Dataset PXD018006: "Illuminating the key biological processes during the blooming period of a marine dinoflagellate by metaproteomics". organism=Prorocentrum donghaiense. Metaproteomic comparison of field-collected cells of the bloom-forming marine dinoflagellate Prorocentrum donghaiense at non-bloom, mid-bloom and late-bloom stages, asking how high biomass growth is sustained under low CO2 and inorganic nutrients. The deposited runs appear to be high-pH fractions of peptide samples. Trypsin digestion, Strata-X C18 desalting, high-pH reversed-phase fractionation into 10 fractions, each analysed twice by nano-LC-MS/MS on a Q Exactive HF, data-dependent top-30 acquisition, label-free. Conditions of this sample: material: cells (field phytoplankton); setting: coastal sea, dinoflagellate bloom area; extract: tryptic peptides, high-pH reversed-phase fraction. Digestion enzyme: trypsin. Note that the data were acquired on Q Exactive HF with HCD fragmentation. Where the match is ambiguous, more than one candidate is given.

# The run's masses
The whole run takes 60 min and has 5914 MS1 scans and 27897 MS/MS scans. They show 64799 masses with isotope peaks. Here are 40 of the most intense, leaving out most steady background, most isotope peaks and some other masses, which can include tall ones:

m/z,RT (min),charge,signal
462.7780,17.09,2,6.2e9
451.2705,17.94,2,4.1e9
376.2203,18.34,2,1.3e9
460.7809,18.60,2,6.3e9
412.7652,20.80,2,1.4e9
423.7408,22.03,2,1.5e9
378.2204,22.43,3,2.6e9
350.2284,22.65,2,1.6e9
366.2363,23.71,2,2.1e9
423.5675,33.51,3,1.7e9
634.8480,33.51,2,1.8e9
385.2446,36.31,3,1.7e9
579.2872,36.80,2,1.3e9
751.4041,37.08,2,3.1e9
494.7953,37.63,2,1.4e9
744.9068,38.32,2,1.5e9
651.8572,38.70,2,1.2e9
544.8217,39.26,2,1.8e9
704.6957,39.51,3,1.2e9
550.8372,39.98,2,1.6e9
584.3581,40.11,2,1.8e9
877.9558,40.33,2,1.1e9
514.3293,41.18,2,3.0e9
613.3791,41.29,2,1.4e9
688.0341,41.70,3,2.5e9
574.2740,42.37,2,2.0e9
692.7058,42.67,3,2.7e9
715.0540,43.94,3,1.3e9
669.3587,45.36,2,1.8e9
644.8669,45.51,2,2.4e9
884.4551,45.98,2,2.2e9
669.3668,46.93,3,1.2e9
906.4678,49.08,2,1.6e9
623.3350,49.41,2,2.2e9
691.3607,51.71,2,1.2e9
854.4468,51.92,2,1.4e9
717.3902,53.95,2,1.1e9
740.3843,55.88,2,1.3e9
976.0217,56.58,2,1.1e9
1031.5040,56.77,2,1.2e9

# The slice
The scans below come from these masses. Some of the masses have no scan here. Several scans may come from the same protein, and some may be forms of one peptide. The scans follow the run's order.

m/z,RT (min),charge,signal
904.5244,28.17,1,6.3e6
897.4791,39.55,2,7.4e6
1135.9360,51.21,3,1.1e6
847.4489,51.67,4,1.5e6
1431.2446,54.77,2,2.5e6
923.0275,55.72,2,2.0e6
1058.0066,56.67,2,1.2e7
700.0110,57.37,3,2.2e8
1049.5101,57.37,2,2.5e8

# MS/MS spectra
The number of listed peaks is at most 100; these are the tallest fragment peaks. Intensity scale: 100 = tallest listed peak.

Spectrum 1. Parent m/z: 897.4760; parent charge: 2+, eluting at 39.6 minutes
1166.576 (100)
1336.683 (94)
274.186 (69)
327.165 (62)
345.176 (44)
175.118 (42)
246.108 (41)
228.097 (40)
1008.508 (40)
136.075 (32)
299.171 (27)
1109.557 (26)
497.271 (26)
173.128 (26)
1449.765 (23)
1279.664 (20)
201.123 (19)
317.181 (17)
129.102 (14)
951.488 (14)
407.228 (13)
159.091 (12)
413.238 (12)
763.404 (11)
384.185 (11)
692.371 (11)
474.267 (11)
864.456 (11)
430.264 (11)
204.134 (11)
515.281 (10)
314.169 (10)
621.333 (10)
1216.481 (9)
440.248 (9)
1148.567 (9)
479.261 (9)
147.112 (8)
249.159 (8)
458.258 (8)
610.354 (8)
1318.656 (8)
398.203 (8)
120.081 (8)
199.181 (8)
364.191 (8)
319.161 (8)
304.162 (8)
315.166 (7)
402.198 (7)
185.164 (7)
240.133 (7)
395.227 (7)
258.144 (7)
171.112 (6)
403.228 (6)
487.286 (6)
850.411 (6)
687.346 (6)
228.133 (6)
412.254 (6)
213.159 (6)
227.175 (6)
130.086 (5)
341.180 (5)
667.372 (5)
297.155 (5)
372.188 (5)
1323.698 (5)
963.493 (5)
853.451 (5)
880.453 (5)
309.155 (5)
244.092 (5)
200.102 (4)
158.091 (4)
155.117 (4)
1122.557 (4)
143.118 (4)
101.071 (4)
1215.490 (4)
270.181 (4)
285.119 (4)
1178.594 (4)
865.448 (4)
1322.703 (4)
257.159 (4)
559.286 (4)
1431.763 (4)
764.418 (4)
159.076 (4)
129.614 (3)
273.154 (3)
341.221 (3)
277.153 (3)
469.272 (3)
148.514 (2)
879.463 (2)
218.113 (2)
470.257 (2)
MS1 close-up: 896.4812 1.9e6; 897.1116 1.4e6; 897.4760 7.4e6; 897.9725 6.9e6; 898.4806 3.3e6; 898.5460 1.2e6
Fragment annotation:
175.118 → y1
304.162 → y2
403.228 → y3
474.267 → y4
621.333 → y5
692.371 → y6
763.404 → y7
864.456 → y8
951.488 → y9
1008.508 → y10
1109.557 → y11
1166.576 → y12
1279.664 → y13
1336.683 → y14
1449.765 → y15
246.108 → b3
345.176 → b4
458.258 → b5
515.281 → b6
158.091 → y1-NH3
1148.567 → y12-H2O
1431.763 → y15-H2O
228.097 → b3-H2O
327.165 → b4-H2O
440.248 → b5-H2O
497.271 → b6-H2O
610.354 → b7-H2O
667.372 → b8-H2O
218.113 → a3
317.181 → a4
430.264 → a5
487.286 → a6
143.118 → internal IG-CO
159.076 → internal GT
171.112 → internal IG
173.128 → internal TV-CO
185.164 → internal VI-CO
201.123 → internal TV
213.159 → internal VI
228.133 → internal GLG
240.133 → internal GTV-H2O
258.144 → internal GTV
270.181 → internal VIG
120.081 → immonium F
Hits:
#1 SGTVIGLGTGSTAAFAVER (almost certain)
Source protein: ribose-5-phosphate isomerase (PCOR1329_LOCUS10099, A0ABN9QDC0, Prorocentrum cordatum)

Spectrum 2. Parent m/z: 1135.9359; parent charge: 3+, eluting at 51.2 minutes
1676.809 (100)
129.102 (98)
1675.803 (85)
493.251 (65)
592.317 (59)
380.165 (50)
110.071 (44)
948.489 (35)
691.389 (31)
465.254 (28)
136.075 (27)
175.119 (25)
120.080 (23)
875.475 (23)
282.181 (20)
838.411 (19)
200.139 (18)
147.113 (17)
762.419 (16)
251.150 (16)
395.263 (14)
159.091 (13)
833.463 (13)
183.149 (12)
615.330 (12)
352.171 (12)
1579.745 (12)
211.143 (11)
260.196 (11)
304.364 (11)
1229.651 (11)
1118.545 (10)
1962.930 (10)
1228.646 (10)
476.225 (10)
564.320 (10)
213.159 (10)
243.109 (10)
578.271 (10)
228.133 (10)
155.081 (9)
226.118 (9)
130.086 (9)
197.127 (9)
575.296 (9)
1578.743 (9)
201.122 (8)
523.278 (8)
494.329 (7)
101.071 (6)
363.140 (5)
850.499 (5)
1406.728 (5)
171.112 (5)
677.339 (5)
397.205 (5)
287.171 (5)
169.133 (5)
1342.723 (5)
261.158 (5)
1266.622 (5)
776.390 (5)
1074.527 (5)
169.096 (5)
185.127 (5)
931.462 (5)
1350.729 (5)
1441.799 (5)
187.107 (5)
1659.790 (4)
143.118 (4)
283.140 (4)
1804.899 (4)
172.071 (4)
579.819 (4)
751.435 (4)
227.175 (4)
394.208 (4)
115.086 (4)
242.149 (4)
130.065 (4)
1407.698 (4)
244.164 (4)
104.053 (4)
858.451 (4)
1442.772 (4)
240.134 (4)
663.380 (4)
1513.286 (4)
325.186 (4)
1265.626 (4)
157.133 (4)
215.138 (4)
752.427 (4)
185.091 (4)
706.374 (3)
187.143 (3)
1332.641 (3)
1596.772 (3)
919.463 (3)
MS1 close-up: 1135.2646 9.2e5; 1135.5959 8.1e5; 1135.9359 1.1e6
Fragment annotation:
175.119 → y1
578.271 → y5
677.339 → y6
875.475 → y8
1118.545 → y11
1265.626 → y12
1578.743 → y15
172.071 → b2
243.109 → b3
380.165 → b4
493.251 → b5
592.317 → b6
691.389 → b7
762.419 → b8
833.463 → b9
948.489 → b10
523.278 → b11++
579.819 → b12++
1229.651 → b13
615.330 → b13++
1342.723 → b14
1441.799 → b15
858.451 → y8-NH3
363.140 → b4-NH3
476.225 → b5-NH3
575.296 → b6-NH3
931.462 → b10-NH3
352.171 → a4
465.254 → a5
564.320 → a6
242.149 → internal VAA
282.181 → internal PLA
395.263 → internal PLAL
397.205 → internal ADPL
494.329 → internal PLALV
101.071 → immonium Q
104.053 → immonium M
110.071 → immonium H
120.080 → immonium F
1266.622 → y12 iso1
1579.745 → y15 iso1
Hits:
#1 NGAHLVVAADPLALVAAKP[Oxidation]PSEFGADVVVGSMQR at M+3 (more likely than not)
#2 NGAHLVVAADPLALVAAKPP[Oxidation]SEFGADVVVGSMQR at M+3 (less likely)
#3 NGAHLVVAADP[Oxidation]LALVAAKPPSEFGADVVVGSMQR at M+3 (less likely)
Localization is not certain.
Source protein: glycine dehydrogenase (aminomethyl-transferring) (PCOR1329_LOCUS85462, A0ABN9YGG9, Prorocentrum cordatum)

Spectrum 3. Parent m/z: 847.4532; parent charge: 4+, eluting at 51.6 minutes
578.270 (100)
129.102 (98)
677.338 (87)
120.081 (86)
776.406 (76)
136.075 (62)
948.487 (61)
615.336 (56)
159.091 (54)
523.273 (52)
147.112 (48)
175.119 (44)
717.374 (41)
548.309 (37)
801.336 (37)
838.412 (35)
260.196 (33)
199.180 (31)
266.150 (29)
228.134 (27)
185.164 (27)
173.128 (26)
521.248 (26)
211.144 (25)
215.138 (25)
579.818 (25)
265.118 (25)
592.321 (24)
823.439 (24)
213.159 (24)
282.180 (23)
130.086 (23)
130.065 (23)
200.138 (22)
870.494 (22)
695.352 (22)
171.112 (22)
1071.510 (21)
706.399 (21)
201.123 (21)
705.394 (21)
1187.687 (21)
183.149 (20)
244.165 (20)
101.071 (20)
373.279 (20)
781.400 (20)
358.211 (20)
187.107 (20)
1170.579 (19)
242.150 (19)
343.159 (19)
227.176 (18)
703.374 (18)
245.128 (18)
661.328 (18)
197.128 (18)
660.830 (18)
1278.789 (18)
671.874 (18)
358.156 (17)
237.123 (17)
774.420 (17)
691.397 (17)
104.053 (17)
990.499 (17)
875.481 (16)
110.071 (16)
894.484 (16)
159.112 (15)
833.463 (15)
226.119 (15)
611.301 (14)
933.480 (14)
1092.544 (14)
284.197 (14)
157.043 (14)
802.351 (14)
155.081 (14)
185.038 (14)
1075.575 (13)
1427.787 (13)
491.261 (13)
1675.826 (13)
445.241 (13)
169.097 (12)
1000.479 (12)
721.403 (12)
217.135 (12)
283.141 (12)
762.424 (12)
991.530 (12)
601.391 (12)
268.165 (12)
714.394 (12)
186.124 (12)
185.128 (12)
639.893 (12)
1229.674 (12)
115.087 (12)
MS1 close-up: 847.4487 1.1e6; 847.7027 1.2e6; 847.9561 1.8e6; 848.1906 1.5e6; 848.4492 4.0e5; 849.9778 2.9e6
Fragment annotation:
175.119 → y1
521.248 → y4
578.270 → y5
677.338 → y6
776.406 → y7
875.481 → y8
990.499 → y9
1675.826 → y16
838.412 → y16++
592.321 → b6
691.397 → b7
762.424 → b8
833.463 → b9
948.487 → b10
523.273 → b11++
579.818 → b12++
1229.674 → b13
615.336 → b13++
671.874 → b14++
721.403 → b15++
242.150 → internal VAA
282.180 → internal PLA
284.197 → internal ALV
343.159 → internal GADV
101.071 → immonium Q
104.053 → immonium M
110.071 → immonium H
120.081 → immonium F
Hits:
#1 NGAHLVVAADPLALVAAKPPSEFGADVVVGSMQR (almost certain)
Source protein: glycine dehydrogenase (aminomethyl-transferring) (PCOR1329_LOCUS85462, A0ABN9YGG9, Prorocentrum cordatum)

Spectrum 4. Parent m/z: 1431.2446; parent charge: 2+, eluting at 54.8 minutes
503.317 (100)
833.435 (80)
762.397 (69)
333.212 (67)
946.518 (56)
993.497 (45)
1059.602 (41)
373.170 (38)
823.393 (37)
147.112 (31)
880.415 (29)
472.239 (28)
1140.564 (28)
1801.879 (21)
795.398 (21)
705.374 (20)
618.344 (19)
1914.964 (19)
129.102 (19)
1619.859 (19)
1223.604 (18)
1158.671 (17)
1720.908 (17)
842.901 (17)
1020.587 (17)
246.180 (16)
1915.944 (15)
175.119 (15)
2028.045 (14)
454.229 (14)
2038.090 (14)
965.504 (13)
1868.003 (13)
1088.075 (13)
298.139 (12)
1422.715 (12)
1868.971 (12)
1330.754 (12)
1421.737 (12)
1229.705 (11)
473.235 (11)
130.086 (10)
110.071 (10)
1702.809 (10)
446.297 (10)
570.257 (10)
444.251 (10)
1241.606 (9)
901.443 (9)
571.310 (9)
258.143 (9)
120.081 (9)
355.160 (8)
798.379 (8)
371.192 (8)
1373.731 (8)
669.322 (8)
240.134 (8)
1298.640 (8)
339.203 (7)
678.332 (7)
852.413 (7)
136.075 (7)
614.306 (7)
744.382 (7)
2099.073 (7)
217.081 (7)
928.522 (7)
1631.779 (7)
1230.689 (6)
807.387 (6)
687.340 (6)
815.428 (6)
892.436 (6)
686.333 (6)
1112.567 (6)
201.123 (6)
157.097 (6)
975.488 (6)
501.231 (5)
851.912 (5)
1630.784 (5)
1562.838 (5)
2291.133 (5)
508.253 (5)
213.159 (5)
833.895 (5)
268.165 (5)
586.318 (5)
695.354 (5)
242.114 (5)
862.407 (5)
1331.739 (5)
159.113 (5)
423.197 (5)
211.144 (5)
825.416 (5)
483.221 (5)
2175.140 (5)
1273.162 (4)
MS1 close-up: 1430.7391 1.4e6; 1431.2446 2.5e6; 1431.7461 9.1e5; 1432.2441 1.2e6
Fragment annotation:
147.112 → y1
246.180 → y2
333.212 → y3
446.297 → y4
503.317 → y5
618.344 → y6
217.081 → b2
373.170 → b4
472.239 → b5
571.310 → b6
823.393 → b16++
129.102 → y1-H2O
130.086 → y1-NH3
298.139 → b3-H2O
355.160 → b4-H2O
454.229 → b5-H2O
240.134 → internal TVG-H2O
258.143 → internal TVG
423.197 → internal VEHG
110.071 → immonium H
120.081 → immonium F
Hits:
#1 DTVGVVEHGLFTGMTTAVIIAGADGISVK at M+3 (highly likely)
Source protein: ribose-5-phosphate isomerase (PCOR1329_LOCUS10099, A0ABN9QDC0, Prorocentrum cordatum)

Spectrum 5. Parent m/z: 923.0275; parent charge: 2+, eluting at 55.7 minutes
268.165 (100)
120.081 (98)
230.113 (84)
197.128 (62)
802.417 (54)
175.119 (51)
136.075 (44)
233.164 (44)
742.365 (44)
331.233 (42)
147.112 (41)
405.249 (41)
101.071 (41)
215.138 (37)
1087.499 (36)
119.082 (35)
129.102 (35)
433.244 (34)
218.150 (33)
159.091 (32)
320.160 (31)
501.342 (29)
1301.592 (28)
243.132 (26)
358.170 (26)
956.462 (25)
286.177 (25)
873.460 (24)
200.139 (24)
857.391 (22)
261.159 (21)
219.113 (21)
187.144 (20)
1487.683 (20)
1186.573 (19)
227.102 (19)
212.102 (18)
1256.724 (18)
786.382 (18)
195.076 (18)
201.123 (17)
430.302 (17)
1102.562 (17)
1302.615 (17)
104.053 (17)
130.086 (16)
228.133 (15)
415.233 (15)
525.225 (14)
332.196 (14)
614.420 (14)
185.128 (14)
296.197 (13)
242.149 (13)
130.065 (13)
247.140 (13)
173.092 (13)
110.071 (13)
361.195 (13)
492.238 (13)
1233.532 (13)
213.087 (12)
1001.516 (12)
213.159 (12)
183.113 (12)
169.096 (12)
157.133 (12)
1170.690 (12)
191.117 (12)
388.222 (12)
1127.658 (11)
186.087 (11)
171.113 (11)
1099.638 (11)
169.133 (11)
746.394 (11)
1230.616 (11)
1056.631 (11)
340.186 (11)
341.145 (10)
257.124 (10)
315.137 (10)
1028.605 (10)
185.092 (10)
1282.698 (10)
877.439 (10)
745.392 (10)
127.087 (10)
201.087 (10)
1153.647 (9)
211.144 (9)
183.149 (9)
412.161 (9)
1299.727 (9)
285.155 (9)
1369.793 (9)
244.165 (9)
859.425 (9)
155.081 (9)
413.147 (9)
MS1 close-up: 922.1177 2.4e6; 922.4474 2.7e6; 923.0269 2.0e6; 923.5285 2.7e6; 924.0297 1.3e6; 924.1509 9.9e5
Fragment annotation:
147.112 → y1
218.150 → y2
331.233 → y3
430.302 → y4
501.342 → y5
614.420 → y6
1028.605 → y9
1099.638 → y10
1170.690 → y11
1299.727 → y12
215.138 → b2
286.177 → b3
433.244 → b4
746.394 → b7
129.102 → y1-H2O
130.086 → y1-NH3
200.139 → y2-H2O
201.123 → y2-NH3
1153.647 → y11-NH3
1282.698 → y12-NH3
197.128 → b2-H2O
268.165 → b3-H2O
415.233 → b4-H2O
187.144 → a2
405.249 → a4
320.160 → internal TAF
332.196 → internal AFI
120.081 → immonium F
Hits:
#1 LTAFIEAAENK[Carbamyl]IAVLAK (highly likely)
Source protein: Uncharacterized protein (PCOR1329_LOCUS37099, A0ABN9TAG7, Prorocentrum cordatum)

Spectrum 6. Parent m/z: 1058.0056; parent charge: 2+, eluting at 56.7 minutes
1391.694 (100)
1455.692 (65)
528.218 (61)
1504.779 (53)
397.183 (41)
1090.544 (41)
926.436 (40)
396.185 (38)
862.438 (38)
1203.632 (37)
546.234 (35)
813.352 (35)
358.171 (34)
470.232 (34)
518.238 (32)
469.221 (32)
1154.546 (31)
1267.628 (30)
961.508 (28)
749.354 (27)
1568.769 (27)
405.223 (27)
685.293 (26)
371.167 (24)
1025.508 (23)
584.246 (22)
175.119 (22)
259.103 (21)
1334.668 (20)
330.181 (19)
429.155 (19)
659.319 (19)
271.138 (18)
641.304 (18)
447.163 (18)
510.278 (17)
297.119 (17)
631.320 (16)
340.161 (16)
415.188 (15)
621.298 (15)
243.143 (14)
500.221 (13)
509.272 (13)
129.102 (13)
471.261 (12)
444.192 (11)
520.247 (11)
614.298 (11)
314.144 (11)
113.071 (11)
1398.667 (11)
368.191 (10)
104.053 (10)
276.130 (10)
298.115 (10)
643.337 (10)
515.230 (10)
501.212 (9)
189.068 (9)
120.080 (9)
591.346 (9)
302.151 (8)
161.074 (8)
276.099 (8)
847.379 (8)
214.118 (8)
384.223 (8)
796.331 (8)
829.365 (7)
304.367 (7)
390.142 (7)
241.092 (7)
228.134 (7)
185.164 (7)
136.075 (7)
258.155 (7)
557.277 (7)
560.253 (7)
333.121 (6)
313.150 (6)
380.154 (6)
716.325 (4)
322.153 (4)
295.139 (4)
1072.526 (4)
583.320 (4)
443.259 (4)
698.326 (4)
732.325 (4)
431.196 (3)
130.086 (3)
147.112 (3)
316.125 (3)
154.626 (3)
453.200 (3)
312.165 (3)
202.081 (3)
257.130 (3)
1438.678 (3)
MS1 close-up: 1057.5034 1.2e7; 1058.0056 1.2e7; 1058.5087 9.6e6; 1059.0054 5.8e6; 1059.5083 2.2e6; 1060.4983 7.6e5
Fragment annotation:
175.119 → y1
322.153 → y2
469.221 → y3
584.246 → y4
685.293 → y5
813.352 → y6
926.436 → y7
1025.508 → y8
1154.546 → y9
1267.628 → y10
1398.667 → y11
1455.692 → y12
1568.769 → y13
189.068 → b2
276.099 → b3
333.121 → b4
390.142 → b5
447.163 → b6
546.234 → b7
659.319 → b8
847.379 → b10
258.155 → y2-CH4SO
405.223 → y3-CH4SO
520.247 → y4-CH4SO
621.298 → y5-CH4SO
749.354 → y6-CH4SO
796.331 → y6-NH3
862.438 → y7-CH4SO
961.508 → y8-CH4SO
1090.544 → y9-CH4SO
1203.632 → y10-CH4SO
1334.668 → y11-CH4SO
1391.694 → y12-CH4SO
1504.779 → y13-CH4SO
429.155 → b6-H2O
528.218 → b7-H2O
641.304 → b8-H2O
698.326 → b9-H2O
829.365 → b10-H2O
161.074 → a2
518.238 → a7
631.320 → a8
202.081 → internal SGG
214.118 → internal GGV
259.103 → internal SGGG
271.138 → internal GGGV
302.151 → internal IGM
431.196 → internal GMLE
104.053 → immonium M
120.080 → immonium F
Hits:
#1 GMSGGGVIGMLEVIQTDFM[Oxidation]R at M+1 (almost certain)
Source protein: Uncharacterized protein (PCOR1329_LOCUS37099, A0ABN9TAG7, Prorocentrum cordatum)

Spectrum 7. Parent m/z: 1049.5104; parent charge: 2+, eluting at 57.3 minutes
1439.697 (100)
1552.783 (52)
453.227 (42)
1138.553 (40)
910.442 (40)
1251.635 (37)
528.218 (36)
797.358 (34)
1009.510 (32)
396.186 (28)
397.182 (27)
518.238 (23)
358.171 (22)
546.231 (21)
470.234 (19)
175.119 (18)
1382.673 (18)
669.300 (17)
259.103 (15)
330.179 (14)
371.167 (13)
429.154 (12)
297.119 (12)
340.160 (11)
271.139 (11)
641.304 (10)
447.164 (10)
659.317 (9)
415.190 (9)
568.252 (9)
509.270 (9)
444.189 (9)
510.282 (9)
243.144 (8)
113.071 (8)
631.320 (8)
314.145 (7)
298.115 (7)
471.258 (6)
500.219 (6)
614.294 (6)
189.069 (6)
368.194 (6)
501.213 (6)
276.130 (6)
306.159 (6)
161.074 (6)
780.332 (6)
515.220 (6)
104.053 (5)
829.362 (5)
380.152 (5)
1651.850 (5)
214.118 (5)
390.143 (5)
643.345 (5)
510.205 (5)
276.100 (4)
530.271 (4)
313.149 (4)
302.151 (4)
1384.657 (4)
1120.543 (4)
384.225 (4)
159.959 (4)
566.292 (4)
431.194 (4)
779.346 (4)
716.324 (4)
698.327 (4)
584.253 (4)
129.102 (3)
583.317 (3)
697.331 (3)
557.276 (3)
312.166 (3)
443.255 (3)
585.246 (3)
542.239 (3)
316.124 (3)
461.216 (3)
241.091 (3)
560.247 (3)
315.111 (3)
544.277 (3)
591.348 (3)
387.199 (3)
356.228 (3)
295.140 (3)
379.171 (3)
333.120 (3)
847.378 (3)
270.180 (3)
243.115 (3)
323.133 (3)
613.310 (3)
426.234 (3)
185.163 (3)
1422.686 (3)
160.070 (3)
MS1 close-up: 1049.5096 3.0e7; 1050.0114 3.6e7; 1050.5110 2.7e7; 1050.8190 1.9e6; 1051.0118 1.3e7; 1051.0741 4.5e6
Fragment annotation:
175.119 → y1
306.159 → y2
453.227 → y3
568.252 → y4
669.300 → y5
797.358 → y6
910.442 → y7
1009.510 → y8
1138.553 → y9
1251.635 → y10
1382.673 → y11
1439.697 → y12
1552.783 → y13
1651.850 → y14
189.069 → b2
276.100 → b3
333.120 → b4
390.143 → b5
447.164 → b6
546.231 → b7
659.317 → b8
847.378 → b10
779.346 → y6-H2O
780.332 → y6-NH3
1120.543 → y9-H2O
315.111 → b4-H2O
429.154 → b6-H2O
528.218 → b7-H2O
641.304 → b8-H2O
698.327 → b9-H2O
829.362 → b10-H2O
161.074 → a2
518.238 → a7
631.320 → a8
214.118 → internal GGV
259.103 → internal SGGG
270.180 → internal GVI
271.139 → internal GGGV
302.151 → internal IGM
431.194 → internal GMLE
104.053 → immonium M
Hits:
#1 GMSGGGVIGMLEVIQTDFMR (almost certain)
Source protein: Uncharacterized protein (PCOR1329_LOCUS37099, A0ABN9TAG7, Prorocentrum cordatum)

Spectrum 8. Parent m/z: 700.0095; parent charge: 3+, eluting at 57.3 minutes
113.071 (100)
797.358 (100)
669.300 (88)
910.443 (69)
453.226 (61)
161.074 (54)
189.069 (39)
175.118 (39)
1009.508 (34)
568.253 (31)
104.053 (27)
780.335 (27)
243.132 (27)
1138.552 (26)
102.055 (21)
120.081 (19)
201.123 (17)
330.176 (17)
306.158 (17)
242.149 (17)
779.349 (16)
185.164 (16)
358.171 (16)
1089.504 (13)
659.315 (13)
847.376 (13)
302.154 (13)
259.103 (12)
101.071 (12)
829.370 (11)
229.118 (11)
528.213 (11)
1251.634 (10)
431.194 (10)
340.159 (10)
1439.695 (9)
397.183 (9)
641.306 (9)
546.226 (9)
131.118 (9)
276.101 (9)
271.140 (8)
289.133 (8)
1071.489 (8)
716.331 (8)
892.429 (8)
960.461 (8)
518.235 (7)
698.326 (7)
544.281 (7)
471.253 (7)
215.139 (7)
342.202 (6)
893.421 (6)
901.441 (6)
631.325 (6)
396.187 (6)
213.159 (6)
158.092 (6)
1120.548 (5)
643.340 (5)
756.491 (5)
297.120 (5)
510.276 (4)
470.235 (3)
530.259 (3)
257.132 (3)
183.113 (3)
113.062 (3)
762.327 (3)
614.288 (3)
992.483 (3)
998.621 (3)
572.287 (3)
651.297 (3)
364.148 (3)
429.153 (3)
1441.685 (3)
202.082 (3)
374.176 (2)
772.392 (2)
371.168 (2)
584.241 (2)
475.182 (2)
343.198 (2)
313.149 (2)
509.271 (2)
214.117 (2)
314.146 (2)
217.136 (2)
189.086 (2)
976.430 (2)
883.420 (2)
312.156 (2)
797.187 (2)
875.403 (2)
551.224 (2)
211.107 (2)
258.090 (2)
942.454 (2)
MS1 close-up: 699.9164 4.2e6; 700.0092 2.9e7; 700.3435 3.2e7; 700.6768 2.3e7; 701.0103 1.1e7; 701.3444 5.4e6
The same neutral mass as scan 7, at another charge and at about the same time. The peaks in common include scan 7's y4, y5, y6, y7, y8, y9, y10 and y12.
Fragment annotation:
175.118 → y1
306.158 → y2
453.226 → y3
568.253 → y4
669.300 → y5
797.358 → y6
910.443 → y7
1009.508 → y8
1138.552 → y9
1251.634 → y10
1439.695 → y12
189.069 → b2
276.101 → b3
546.226 → b7
659.315 → b8
716.331 → b9
847.376 → b10
960.461 → b11
1089.504 → b12
158.092 → y1-NH3
289.133 → y2-NH3
551.224 → y4-NH3
779.349 → y6-H2O
780.335 → y6-NH3
892.429 → y7-H2O
893.421 → y7-NH3
992.483 → y8-NH3
1120.548 → y9-H2O
258.090 → b3-H2O
429.153 → b6-H2O
641.306 → b8-H2O
698.326 → b9-H2O
829.370 → b10-H2O
942.454 → b11-H2O
1071.489 → b12-H2O
161.074 → a2
518.235 → a7
631.325 → a8
185.164 → internal VI-CO
201.123 → internal EV-CO
202.082 → internal SGG
211.107 → internal EV-H2O
213.159 → internal VI
214.117 → internal GGV
215.139 → internal LE-CO
229.118 → internal EV
242.149 → internal IQ
243.132 → internal LE
259.103 → internal SGGG
271.140 → internal GGGV
302.154 → internal IGM
342.202 → internal LEV
343.198 → internal IQT
364.148 → internal TDF
374.176 → internal MLE
431.194 → internal GMLE
101.071 → immonium Q
102.055 → immonium E
104.053 → immonium M
120.081 → immonium F
Hits:
#1 GMSGGGVIGMLEVIQTDFMR (almost certain)
Source protein: Uncharacterized protein (PCOR1329_LOCUS37099, A0ABN9TAG7, Prorocentrum cordatum)

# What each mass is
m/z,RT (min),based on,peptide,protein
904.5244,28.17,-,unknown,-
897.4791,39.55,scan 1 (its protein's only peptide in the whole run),SGTVIGLGTGSTAAFAVER,ribose-5-phosphate isomerase (A0ABN9QDC0) (rests on one peptide)
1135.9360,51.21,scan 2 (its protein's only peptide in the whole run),NGAHLVVAADPLALVAAKP[Oxidation]PSEFGADVVVGSMQR at M+3 (site uncertain),glycine dehydrogenase (aminomethyl-transferring) (A0ABN9YGG9) (rests on one peptide)
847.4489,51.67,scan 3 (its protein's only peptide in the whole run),NGAHLVVAADPLALVAAKPPSEFGADVVVGSMQR,glycine dehydrogenase (aminomethyl-transferring) (A0ABN9YGG9) (rests on one peptide)
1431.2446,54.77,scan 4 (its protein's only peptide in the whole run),DTVGVVEHGLFTGMTTAVIIAGADGISVK at M+3,ribose-5-phosphate isomerase (A0ABN9QDC0) (rests on one peptide)
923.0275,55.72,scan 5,LTAFIEAAENK[Carbamyl]IAVLAK,Uncharacterized protein (A0ABN9TAG7)
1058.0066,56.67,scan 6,GMSGGGVIGMLEVIQTDFM[Oxidation]R at M+1,Uncharacterized protein (A0ABN9TAG7)
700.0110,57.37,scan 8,GMSGGGVIGMLEVIQTDFMR,Uncharacterized protein (A0ABN9TAG7)
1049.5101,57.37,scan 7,GMSGGGVIGMLEVIQTDFMR,Uncharacterized protein (A0ABN9TAG7)

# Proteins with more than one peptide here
- Scans 1 and 4: 2 peptides of ribose-5-phosphate isomerase (PCOR1329_LOCUS10099, A0ABN9QDC0, Prorocentrum cordatum). These scans cover residues 68-86 and 258-286 of its 288 residues.
- Scans 5, 6, 7 and 8: 2 peptides of Uncharacterized protein (PCOR1329_LOCUS37099, A0ABN9TAG7, Prorocentrum cordatum). These scans cover residues 95-111 and 550-569 of its 682 residues.